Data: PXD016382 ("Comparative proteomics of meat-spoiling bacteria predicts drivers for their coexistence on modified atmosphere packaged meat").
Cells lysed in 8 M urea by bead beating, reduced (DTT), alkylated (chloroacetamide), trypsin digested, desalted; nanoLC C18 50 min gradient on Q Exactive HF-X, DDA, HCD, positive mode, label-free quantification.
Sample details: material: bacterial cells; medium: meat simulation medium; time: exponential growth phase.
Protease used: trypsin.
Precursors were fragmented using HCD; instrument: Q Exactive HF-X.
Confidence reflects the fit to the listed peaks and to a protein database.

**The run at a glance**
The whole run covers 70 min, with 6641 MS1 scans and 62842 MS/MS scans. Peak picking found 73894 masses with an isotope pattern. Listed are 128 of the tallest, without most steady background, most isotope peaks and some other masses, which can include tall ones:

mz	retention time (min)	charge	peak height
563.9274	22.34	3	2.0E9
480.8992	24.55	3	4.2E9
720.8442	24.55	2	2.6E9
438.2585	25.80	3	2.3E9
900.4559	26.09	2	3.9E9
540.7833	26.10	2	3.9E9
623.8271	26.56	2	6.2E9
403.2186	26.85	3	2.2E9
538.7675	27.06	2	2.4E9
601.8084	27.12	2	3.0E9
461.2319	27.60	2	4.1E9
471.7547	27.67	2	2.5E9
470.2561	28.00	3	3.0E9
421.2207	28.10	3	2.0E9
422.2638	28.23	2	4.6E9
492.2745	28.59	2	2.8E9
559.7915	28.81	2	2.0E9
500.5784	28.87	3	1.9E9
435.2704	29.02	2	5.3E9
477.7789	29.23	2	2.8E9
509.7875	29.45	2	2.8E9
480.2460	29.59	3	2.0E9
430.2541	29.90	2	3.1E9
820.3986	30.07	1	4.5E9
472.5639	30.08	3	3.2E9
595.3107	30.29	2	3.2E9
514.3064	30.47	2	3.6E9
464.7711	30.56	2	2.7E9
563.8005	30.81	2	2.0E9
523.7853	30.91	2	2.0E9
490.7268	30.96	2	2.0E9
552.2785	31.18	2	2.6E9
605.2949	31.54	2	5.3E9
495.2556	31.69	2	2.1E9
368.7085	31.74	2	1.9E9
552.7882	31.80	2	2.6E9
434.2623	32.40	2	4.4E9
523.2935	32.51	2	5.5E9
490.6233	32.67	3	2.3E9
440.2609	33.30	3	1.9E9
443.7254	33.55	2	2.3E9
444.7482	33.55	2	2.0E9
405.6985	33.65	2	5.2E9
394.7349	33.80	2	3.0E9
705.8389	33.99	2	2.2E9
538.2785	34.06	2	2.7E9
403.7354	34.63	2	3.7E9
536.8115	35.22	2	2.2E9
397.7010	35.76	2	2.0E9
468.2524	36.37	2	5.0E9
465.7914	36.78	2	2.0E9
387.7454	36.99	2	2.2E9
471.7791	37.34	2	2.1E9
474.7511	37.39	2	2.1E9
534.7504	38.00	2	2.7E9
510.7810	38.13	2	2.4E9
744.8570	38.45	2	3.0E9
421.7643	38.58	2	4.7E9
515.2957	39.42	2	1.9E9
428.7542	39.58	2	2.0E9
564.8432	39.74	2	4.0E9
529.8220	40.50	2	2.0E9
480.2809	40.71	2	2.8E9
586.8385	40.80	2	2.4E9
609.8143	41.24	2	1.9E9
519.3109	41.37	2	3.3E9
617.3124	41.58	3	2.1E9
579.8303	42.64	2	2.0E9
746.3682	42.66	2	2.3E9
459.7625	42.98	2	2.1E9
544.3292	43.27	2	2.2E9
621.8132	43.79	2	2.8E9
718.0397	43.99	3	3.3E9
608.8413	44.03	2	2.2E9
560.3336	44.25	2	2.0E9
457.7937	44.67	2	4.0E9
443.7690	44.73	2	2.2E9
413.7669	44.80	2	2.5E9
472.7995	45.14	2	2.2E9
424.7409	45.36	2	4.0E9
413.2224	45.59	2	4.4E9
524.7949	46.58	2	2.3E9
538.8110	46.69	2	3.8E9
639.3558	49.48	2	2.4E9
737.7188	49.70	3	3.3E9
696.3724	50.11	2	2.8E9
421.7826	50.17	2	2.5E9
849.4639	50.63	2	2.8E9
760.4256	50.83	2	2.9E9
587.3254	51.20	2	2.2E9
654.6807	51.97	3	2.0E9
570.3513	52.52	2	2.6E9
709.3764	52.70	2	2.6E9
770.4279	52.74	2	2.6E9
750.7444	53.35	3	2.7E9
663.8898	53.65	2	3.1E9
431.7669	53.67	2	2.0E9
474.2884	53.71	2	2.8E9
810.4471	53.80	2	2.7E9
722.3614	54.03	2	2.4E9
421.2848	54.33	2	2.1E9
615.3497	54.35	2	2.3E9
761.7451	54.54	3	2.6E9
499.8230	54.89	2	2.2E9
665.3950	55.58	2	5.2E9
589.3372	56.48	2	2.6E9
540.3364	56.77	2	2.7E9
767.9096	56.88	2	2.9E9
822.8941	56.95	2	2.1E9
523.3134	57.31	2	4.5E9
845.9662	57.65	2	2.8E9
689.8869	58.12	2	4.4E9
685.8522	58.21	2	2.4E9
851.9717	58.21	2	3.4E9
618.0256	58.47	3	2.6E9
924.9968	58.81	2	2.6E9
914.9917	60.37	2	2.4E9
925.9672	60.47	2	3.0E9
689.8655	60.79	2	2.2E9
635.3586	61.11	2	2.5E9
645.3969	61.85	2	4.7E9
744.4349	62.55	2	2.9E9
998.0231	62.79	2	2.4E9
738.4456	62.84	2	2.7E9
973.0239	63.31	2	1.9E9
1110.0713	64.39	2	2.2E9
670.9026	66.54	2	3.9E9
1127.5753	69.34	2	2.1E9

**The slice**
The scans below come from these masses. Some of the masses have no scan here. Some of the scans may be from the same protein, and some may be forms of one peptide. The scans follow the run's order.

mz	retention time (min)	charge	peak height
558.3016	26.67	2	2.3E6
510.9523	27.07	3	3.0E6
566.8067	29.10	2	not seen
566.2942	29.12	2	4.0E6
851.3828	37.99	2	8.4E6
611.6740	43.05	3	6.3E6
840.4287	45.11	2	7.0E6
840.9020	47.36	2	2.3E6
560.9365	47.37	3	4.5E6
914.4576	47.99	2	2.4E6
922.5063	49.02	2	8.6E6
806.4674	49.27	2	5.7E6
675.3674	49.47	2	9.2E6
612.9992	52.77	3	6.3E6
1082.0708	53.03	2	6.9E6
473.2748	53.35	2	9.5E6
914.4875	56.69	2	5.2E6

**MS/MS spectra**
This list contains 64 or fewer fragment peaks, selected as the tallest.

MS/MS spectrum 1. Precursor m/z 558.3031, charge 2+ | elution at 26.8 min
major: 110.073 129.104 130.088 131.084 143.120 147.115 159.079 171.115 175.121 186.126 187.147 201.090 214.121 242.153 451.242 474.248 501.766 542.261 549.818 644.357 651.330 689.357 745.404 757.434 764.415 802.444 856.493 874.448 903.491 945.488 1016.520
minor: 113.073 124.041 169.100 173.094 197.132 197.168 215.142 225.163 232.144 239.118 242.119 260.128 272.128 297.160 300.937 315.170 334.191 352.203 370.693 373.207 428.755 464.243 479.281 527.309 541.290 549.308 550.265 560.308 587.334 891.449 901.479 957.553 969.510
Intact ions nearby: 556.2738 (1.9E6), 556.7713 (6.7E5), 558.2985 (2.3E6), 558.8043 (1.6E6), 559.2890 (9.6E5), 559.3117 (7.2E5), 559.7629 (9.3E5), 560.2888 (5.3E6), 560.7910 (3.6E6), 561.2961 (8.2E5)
Candidate sequences:
1. VAAETGINQGR	99%
Annotation: {"a2": 143.120, "b2": 171.115, "y1": 175.121, "y2": 232.144, "b3": 242.153, "int AAE": 272.128, "y7++": 373.207, "y9-H2O++": 464.243, "y4": 474.248, "y5": 587.334, "y6": 644.357, "y7": 745.404, "y8": 874.448, "y9": 945.488, "y10": 1016.520}

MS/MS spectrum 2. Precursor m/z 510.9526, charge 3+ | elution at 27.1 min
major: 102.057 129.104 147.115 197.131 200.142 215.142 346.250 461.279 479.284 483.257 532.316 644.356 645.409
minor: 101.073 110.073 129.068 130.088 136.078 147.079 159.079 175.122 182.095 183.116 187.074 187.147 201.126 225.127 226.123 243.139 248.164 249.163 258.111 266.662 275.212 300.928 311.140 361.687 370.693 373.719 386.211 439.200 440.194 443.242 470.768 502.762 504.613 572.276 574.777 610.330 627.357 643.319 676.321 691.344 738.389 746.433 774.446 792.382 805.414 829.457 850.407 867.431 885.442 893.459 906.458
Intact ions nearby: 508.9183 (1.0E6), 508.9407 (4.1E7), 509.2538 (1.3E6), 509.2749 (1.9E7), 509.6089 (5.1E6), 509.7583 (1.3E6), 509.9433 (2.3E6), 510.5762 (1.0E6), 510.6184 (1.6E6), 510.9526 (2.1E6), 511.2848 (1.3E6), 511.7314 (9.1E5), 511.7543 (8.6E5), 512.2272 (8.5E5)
Candidate sequences:
1. EIAKGEQEIADAKK with an M+1 precursor	99%
Annotation: {"imm Q": 101.073, "a1": 102.057, "y1-H2O": 129.104, "y1-NH3": 130.088, "y1": 147.115, "a2": 215.142, "b2-H2O": 225.127, "b2": 243.139, "int ADA": 258.111, "y5++": 266.662, "y2": 275.212, "y3": 346.250, "int AKGE": 386.211, "y8-NH3++": 443.242, "y4": 461.279, "parent-H2O+++": 504.613, "y5": 532.316, "b6-H2O": 610.330, "y12++": 644.356, "b7-H2O": 738.389, "y7": 774.446, "b8-H2O": 867.431, "b8": 885.442}

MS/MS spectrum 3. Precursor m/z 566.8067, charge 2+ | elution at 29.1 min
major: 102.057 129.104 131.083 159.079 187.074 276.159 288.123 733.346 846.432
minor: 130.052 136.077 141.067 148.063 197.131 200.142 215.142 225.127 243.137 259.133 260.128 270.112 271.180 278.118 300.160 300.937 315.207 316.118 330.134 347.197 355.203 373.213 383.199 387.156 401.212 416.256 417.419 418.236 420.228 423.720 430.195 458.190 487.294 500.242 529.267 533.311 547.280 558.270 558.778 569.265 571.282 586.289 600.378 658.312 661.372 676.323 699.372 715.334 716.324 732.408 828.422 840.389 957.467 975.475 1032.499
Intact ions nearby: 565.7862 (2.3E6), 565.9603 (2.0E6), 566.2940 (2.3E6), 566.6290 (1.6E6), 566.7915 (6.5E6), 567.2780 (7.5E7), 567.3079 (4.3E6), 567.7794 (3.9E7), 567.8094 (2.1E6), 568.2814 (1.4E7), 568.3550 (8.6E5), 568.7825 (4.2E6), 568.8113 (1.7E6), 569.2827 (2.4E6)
Candidate sequences:
1. VNGEAQLASSR with an M+1 precursor	30%
2. VN(deam)GEAQLASSR	15%
3. something else	55%
Annotation under the best match: {"imm E": 102.057, "y4": 420.228, "y5": 533.311, "y6": 661.372, "y7": 732.408, "b10": 957.467, "y10": 1032.499}

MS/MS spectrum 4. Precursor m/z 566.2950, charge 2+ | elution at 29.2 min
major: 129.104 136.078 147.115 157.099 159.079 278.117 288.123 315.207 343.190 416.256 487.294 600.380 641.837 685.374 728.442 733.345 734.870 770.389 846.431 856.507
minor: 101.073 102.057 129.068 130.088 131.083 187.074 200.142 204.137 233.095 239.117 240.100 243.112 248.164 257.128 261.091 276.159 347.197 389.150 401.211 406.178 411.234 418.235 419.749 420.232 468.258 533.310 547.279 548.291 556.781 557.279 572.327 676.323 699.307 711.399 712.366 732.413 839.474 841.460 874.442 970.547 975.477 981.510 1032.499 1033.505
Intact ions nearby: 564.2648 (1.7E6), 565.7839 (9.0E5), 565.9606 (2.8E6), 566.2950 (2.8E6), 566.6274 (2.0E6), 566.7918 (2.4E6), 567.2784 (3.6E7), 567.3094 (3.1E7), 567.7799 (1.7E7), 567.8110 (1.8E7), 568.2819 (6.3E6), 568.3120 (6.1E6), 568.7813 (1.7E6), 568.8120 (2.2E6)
Candidate sequences:
1. VNGEAQLASSR	55%
2. something else	45%
Annotation: {"y5": 533.310, "parent-H2O++": 557.279, "b7": 712.366, "y7": 732.413, "y10": 1032.499, "y10 isotope": 1033.505}

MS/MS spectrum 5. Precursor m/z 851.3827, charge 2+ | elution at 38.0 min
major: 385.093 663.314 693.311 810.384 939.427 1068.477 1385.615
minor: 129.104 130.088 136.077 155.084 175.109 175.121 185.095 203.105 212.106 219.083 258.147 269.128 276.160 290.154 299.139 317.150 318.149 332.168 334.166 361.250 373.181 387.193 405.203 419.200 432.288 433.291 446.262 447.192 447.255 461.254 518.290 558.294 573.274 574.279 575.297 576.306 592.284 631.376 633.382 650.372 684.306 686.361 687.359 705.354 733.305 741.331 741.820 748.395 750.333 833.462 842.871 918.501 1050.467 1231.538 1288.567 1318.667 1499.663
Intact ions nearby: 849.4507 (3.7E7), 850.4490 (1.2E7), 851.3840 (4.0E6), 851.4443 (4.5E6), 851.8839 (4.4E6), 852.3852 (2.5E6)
Candidate sequences:
1. TTNPGYEEFSDNATR	99%
Annotation: {"imm Y": 136.077, "int PG": 155.084, "a2": 175.109, "y1": 175.121, "b2-H2O": 185.095, "b2": 203.105, "int NP": 212.106, "int NPG": 269.128, "b3-H2O": 299.139, "b3": 317.150, "int PGY": 318.149, "int PGYE": 447.192, "y4": 461.254, "y6": 663.314, "y12-H2O++": 684.306, "y12++": 693.311, "y13-H2O++": 741.331, "y13-NH3++": 741.820, "y13++": 750.333, "y7": 810.384, "parent-NH3++": 842.871, "y8": 939.427, "y9-H2O": 1050.467, "y9": 1068.477, "y10": 1231.538, "y11": 1288.567, "y12": 1385.615, "y13": 1499.663}

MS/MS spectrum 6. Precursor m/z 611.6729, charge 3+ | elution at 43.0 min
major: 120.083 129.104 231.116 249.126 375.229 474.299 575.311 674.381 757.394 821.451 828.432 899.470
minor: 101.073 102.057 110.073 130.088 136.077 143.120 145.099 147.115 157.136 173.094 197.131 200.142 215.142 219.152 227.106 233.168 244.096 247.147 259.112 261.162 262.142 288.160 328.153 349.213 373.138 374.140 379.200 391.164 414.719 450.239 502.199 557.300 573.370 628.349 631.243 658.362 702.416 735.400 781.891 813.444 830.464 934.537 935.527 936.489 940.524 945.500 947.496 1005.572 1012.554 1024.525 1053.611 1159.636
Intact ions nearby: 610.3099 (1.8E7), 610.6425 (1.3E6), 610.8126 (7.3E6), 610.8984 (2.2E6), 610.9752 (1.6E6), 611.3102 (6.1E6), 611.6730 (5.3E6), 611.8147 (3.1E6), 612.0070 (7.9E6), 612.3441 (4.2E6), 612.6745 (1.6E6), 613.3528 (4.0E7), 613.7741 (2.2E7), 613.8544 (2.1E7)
Candidate sequences:
1. KGVNTQEAAIFVPETTK	99%
Annotation: {"imm Q": 101.073, "imm E": 102.057, "imm F": 120.083, "y1-H2O": 129.104, "y1-NH3": 130.088, "y1": 147.115, "int VP": 197.131, "int FV-CO": 219.152, "int PE": 227.106, "y4-NH3++": 231.116, "int IF-CO": 233.168, "int FV": 247.147, "int IF": 261.162, "y5++": 288.160, "int PET": 328.153, "y3": 349.213, "b7++": 379.200, "b8++": 414.719, "b9++": 450.239, "y5-H2O": 557.300, "y5": 575.311, "b6": 628.349, "y12-H2O++": 658.362, "y6": 674.381, "b7": 757.394, "y7": 821.451, "b8": 828.432, "b9": 899.470, "y8": 934.537, "y9": 1005.572, "b10": 1012.554, "b11": 1159.636}

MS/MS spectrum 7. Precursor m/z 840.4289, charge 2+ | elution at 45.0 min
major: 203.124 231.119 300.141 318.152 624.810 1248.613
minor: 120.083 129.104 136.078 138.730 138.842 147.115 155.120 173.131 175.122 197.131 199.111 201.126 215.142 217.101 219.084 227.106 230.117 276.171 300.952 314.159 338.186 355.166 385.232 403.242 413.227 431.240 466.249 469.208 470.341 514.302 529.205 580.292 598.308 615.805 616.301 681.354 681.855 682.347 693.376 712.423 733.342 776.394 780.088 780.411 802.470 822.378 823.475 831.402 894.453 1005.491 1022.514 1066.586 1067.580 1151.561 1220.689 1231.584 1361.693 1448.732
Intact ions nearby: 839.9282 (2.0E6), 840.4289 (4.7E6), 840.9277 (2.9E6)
Candidate sequences:
1. VMSLPEQNSLNQYR with an M+1 precursor	99%
Annotation: {"imm Y": 136.078, "int SL-CO": 173.131, "y1": 175.122, "int PE-CO": 199.111, "int SL": 201.126, "a2": 203.124, "int MS": 219.084, "int PE": 227.106, "b2": 231.119, "b3-H2O": 300.141, "b3": 318.152, "y2": 338.186, "int PEQ": 355.166, "a4": 403.242, "b4-H2O": 413.227, "b4": 431.240, "y3": 466.249, "int PEQN": 469.208, "y4": 580.292, "y10-H2O++": 615.805, "y10-NH3++": 616.301, "y10++": 624.810, "y11++": 681.354, "y11++ isotope": 681.855, "y5": 693.376, "y6": 780.411, "y7": 894.453, "y8-NH3": 1005.491, "y8": 1022.514, "y9": 1151.561, "y10-NH3": 1231.584, "y10": 1248.613, "y11": 1361.693, "y12": 1448.732}

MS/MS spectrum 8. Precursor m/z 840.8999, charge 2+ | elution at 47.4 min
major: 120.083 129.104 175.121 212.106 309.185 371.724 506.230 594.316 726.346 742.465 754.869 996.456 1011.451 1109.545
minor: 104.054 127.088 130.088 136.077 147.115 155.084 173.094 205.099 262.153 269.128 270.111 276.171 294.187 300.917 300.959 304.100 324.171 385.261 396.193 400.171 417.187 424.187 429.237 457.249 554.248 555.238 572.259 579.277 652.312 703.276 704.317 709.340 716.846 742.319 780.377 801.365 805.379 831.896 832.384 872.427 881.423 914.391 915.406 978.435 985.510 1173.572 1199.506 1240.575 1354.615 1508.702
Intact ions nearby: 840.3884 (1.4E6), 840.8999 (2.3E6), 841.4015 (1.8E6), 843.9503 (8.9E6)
Candidate sequences:
1. ATGPNMIDTADHYFK	99%
Annotation: {"imm M": 104.054, "imm F": 120.083, "y1-H2O": 129.104, "y1-NH3": 130.088, "imm Y": 136.077, "y1": 147.115, "b2-H2O": 155.084, "b2": 173.094, "b3-H2O": 212.106, "int GPN": 269.128, "y2": 294.187, "int GPNM": 400.171, "b5-NH3": 424.187, "y3": 457.249, "b6-H2O": 554.248, "b6-NH3": 555.238, "b6": 572.259, "y4": 594.316, "y5": 709.340, "y12++": 726.346, "y6": 780.377, "y14++": 805.379, "parent-H2O++": 831.896, "parent-NH3++": 832.384, "y7": 881.423, "y8-H2O": 978.435, "y8": 996.456, "y9": 1109.545, "y10": 1240.575, "y11": 1354.615, "y13": 1508.702}

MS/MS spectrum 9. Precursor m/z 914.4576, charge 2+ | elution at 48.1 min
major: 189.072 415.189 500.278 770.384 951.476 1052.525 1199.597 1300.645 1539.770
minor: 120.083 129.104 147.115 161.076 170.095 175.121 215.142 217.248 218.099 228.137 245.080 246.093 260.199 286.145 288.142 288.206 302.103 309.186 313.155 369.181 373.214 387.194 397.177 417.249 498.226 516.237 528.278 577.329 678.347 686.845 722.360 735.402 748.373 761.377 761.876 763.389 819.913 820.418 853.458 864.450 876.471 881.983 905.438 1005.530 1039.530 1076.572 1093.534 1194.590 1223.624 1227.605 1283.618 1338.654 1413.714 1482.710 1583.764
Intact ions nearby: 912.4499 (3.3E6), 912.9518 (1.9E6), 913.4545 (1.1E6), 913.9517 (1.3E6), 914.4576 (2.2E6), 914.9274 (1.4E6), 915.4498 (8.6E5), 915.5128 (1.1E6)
Candidate sequences:
1. IGDEITFTSEGTTTDLK	99%
Annotation: {"imm F": 120.083, "y1-H2O": 129.104, "y1": 147.115, "y2": 260.199, "b3": 286.145, "int GDE": 302.103, "a4": 387.194, "b4-H2O": 397.177, "b4": 415.189, "a5": 500.278, "b5": 528.278, "y5": 577.329, "y7": 735.402, "y8": 864.450, "y9": 951.476, "y10": 1052.525, "y11": 1199.597, "y12-NH3": 1283.618, "y12": 1300.645}

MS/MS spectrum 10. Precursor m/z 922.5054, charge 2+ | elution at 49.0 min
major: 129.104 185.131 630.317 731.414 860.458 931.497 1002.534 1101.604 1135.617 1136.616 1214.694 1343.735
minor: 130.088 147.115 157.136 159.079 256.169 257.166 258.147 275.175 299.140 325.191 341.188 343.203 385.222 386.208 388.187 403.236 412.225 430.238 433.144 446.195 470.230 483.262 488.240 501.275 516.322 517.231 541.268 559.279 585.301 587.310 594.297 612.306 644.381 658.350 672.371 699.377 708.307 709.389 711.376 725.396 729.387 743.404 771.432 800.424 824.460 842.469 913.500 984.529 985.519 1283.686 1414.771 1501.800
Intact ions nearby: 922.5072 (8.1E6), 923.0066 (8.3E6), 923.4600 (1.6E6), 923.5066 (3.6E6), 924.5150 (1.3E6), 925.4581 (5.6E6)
Candidate sequences:
1. LAASSAELVAAESQLQQK	99%
Annotation: {"y1-H2O": 129.104, "y1-NH3": 130.088, "y1": 147.115, "a2": 157.136, "int AS": 159.079, "b2": 185.131, "b3": 256.169, "y2-H2O": 257.166, "y2-NH3": 258.147, "y2": 275.175, "b4-H2O": 325.191, "b4": 343.203, "y3-H2O": 385.222, "y3-NH3": 386.208, "y3": 403.236, "b5-H2O": 412.225, "b5": 430.238, "b6-H2O": 483.262, "b6": 501.275, "y4": 516.322, "b7-H2O": 612.306, "b7": 630.317, "y5": 644.381, "y12++": 672.371, "y13-NH3++": 699.377, "b8-H2O": 725.396, "y6": 731.414, "b8": 743.404, "b9-H2O": 824.460, "b9": 842.469, "y7": 860.458, "y8": 931.497, "y9-H2O": 984.529, "y9": 1002.534, "y10": 1101.604, "y11": 1214.694, "y12": 1343.735, "y13": 1414.771, "y14": 1501.800}

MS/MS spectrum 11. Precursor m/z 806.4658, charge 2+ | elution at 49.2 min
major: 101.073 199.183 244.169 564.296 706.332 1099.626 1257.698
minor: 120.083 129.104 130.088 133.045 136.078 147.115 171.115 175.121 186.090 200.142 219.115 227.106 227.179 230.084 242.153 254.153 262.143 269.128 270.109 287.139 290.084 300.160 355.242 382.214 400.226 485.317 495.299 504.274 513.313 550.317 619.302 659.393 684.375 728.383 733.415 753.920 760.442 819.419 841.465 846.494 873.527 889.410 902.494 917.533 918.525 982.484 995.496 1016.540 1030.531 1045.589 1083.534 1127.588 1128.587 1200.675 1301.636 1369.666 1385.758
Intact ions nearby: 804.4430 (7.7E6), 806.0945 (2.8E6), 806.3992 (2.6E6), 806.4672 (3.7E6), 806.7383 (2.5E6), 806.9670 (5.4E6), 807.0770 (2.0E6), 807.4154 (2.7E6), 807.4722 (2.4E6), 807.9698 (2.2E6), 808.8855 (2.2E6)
Candidate sequences:
1. LIQGTPEITGTLNVR	99%
Annotation: {"imm Q": 101.073, "y1": 175.121, "a2": 199.183, "b2": 227.179, "int QGT-H2O": 269.128, "int QGT": 287.139, "b3": 355.242, "int IQGT": 400.226, "a5": 485.317, "b5-H2O": 495.299, "b5": 513.313, "y10++": 550.317, "y6": 659.393, "y13-H2O++": 684.375, "y7": 760.442, "y8": 873.527, "y10": 1099.626, "y11": 1200.675, "y12": 1257.698, "y13": 1385.758}

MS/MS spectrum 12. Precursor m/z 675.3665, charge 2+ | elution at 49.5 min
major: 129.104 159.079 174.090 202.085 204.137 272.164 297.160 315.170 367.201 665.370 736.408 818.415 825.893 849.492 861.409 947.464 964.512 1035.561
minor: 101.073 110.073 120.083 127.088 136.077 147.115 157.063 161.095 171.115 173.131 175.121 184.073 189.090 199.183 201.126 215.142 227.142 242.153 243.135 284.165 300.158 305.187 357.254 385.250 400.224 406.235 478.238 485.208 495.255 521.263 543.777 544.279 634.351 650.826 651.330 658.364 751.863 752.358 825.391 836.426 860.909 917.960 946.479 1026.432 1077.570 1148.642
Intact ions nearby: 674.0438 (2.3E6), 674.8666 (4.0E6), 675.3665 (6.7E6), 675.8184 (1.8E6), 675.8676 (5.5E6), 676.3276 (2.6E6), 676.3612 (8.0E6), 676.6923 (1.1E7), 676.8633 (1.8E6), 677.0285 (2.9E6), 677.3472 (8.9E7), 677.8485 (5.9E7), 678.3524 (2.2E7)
Candidate sequences:
1. NSIADIAGLQYGK	99%
Annotation: {"imm Q": 101.073, "y1-H2O": 129.104, "imm Y": 136.077, "y1": 147.115, "a2": 174.090, "b2-H2O": 184.073, "b2": 202.085, "y2": 204.137, "int IAG": 242.153, "int SIA": 272.164, "b3-H2O": 297.160, "int IAD": 300.158, "b3": 315.170, "y3": 367.201, "y4-NH3": 478.238, "y6": 665.370, "y7": 736.408, "y8": 849.492, "y10": 1035.561, "y11": 1148.642}

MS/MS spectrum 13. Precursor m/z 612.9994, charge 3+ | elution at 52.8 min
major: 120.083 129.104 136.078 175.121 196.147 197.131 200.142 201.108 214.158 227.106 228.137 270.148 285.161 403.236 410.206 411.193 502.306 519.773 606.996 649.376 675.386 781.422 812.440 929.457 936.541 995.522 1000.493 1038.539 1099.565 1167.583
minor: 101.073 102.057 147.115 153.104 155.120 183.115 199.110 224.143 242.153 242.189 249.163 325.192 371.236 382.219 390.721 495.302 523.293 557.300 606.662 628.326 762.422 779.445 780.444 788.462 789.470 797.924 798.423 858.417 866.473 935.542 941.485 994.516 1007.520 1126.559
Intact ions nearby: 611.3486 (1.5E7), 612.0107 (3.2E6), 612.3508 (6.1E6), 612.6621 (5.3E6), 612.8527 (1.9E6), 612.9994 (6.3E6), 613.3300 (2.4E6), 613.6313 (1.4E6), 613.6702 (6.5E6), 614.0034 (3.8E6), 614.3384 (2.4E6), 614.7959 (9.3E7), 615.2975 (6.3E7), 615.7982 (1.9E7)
Candidate sequences:
1. QLADLKEPEYFVLDR with an M+1 precursor	99%
Annotation: {"a1": 101.073, "imm E": 102.057, "imm F": 120.083, "imm Y": 136.078, "y1": 175.121, "int EP-CO": 199.110, "a2": 214.158, "b2-H2O": 224.143, "int EP": 227.106, "b2": 242.153, "int LK": 242.189, "y5++": 325.192, "int LKE": 371.236, "b7-H2O++": 390.721, "y3": 403.236, "b4-H2O": 410.206, "b4-NH3": 411.193, "y4": 502.306, "y8++": 519.773, "b5-H2O": 523.293, "parent-H2O+++": 606.662, "parent-H2O+++ isotope": 606.996, "y5": 649.376, "b7-NH3": 781.422, "y13++": 797.924, "y13++ isotope": 798.423, "y6": 812.440, "y7": 941.485, "b9-NH3": 1007.520, "y8": 1038.539, "y9": 1167.583}

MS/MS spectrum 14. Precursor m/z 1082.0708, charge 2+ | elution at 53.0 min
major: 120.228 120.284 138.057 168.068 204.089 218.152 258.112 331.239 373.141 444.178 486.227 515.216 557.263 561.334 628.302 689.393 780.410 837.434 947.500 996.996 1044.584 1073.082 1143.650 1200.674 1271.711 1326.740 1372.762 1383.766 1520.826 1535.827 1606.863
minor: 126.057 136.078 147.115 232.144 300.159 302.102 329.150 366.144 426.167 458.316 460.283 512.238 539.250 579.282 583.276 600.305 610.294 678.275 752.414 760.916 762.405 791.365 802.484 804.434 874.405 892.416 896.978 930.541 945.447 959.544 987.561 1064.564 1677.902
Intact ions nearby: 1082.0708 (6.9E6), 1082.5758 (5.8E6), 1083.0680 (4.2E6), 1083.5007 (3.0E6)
Candidate sequences:
1. LADGEAAYTAGVNQLQTELAK	90%
Annotation: {"imm Y": 136.078, "y1": 147.115, "y2": 218.152, "int GEA": 258.112, "b3": 300.159, "int DGE": 302.102, "int GEAA": 329.150, "y3": 331.239, "int ADGE": 373.141, "y4": 460.283, "b5": 486.227, "b6-H2O": 539.250, "b6": 557.263, "y5": 561.334, "a7": 600.305, "b7-H2O": 610.294, "b7": 628.302, "y6": 689.393, "b8": 791.365, "y7": 802.484, "b9-H2O": 874.405, "b9": 892.416, "y8": 930.541, "b10-H2O": 945.447, "y9": 1044.584, "y10": 1143.650, "y11": 1200.674, "y12": 1271.711, "y13": 1372.762, "y14": 1535.827, "y15": 1606.863, "y16": 1677.902}
Looks chimeric with: VAVTGQSHGPELGETIELLGR (2+, m/z 1082.09): y2 232.144, y4 458.316, b8 780.410, b9 837.434, y9 987.561, y12 1326.740, y13 1383.766, y14 1520.826

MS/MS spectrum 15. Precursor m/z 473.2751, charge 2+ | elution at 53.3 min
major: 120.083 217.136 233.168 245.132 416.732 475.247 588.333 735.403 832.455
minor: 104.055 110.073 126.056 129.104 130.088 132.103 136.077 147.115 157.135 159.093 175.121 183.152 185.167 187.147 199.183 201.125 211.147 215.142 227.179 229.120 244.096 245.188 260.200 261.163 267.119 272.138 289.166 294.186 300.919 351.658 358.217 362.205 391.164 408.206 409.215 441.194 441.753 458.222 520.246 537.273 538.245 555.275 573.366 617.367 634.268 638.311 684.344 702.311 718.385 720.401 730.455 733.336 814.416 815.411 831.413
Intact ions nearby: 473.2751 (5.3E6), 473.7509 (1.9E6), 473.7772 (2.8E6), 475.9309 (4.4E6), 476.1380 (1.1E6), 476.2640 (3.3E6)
Candidate sequences:
1. IPFIWNR	99%
Annotation: {"imm F": 120.083, "imm W": 159.093, "y1": 175.121, "a2": 183.152, "b2": 211.147, "int PF-CO": 217.136, "int FI-CO": 233.168, "int PF": 245.132, "int FI": 261.163, "y2-NH3": 272.138, "y2": 289.166, "b3": 358.217, "y6++": 416.732, "y3-NH3": 458.222, "y3": 475.247, "y4": 588.333, "y5": 735.403, "y6": 832.455}

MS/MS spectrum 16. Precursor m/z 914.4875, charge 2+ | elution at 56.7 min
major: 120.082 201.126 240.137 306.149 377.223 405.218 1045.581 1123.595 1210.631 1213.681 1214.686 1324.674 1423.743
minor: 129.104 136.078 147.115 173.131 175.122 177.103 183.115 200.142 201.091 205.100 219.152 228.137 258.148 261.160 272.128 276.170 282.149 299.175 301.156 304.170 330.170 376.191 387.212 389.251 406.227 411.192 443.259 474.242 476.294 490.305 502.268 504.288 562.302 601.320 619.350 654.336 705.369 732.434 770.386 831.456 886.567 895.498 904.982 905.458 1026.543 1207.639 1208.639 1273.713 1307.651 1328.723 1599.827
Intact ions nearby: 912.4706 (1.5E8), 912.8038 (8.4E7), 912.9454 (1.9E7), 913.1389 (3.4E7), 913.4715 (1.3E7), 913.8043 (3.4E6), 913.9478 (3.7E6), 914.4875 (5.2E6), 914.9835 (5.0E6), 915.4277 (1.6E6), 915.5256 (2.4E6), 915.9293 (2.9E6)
Candidate sequences:
1. VTGFVNSPMYIETLTR	90%
Annotation: {"imm F": 120.082, "imm Y": 136.078, "a2": 173.131, "y1": 175.122, "int GF-CO": 177.103, "b2-H2O": 183.115, "b2": 201.126, "int GF": 205.100, "b3-H2O": 240.137, "b3": 258.148, "y2": 276.170, "int VNS": 301.156, "int GFV": 304.170, "int TGF": 306.149, "a4": 377.223, "b4-H2O": 387.212, "b4": 405.218, "a5": 476.294, "y4": 490.305, "b5": 504.288, "y9++": 562.302, "y5": 619.350, "b7": 705.369, "y6": 732.434, "y7": 895.498, "y8": 1026.543, "y9": 1123.595, "y10": 1210.631, "y11-NH3": 1307.651, "y11": 1324.674, "y12": 1423.743}

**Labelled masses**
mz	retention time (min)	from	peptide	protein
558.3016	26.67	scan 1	VAAETGINQGR	FtsX-like permease family protein (A0AAW9K4I5)
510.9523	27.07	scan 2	EIAKGEQEIADAKK with an M+1 precursor	FtsX-like permease family protein (A0AAW9K4I5)
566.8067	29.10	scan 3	VNGEAQLASSR with an M+1 precursor (only a guess)	FtsX-like permease family protein (A0AAW9K4I5), if the peptide is right
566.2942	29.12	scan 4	VNGEAQLASSR (uncertain)	FtsX-like permease family protein (A0AAW9K4I5), if the peptide is right
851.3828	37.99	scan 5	TTNPGYEEFSDNATR	FtsX-like permease family protein (A0AAW9K4I5)
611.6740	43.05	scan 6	KGVNTQEAAIFVPETTK	FtsX-like permease family protein (A0AAW9K4I5)
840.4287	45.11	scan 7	VMSLPEQNSLNQYR with an M+1 precursor	FtsX-like permease family protein (A0AAW9K4I5)
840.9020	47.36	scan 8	ATGPNMIDTADHYFK	FtsX-like permease family protein (A0AAW9K4I5)
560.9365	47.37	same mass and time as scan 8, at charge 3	ATGPNMIDTADHYFK	FtsX-like permease family protein (A0AAW9K4I5)
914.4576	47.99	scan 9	IGDEITFTSEGTTTDLK	FtsX-like permease family protein (A0AAW9K4I5)
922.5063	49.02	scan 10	LAASSAELVAAESQLQQK	FtsX-like permease family protein (A0AAW9K4I5)
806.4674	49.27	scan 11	LIQGTPEITGTLNVR	FtsX-like permease family protein (A0AAW9K4I5)
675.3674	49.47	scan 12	NSIADIAGLQYGK	FtsX-like permease family protein (A0AAW9K4I5)
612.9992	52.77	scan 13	QLADLKEPEYFVLDR with an M+1 precursor	FtsX-like permease family protein (A0AAW9K4I5)
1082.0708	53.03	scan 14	LADGEAAYTAGVNQLQTELAK	FtsX-like permease family protein (A0AAW9K4I5)
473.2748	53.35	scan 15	IPFIWNR	FtsX-like permease family protein (A0AAW9K4I5)
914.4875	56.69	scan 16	VTGFVNSPMYIETLTR	FtsX-like permease family protein (A0AAW9K4I5)

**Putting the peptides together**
- Scans 1, 2, 5, 6, 7, 8, 9, 10, 11, 12, 13, 14, 15 and 16: 14 peptides of FtsX-like permease family protein (RAK27_01070, A0AAW9K4I5). These scans cover residues 40-54, 104-117, 144-160, 170-185, 293-313, 358-368, 432-449, 523-566, 714-720, 761-773, 798-812 and 821-837 of its 1101 residues. Scans 3 and 4 may belong here too.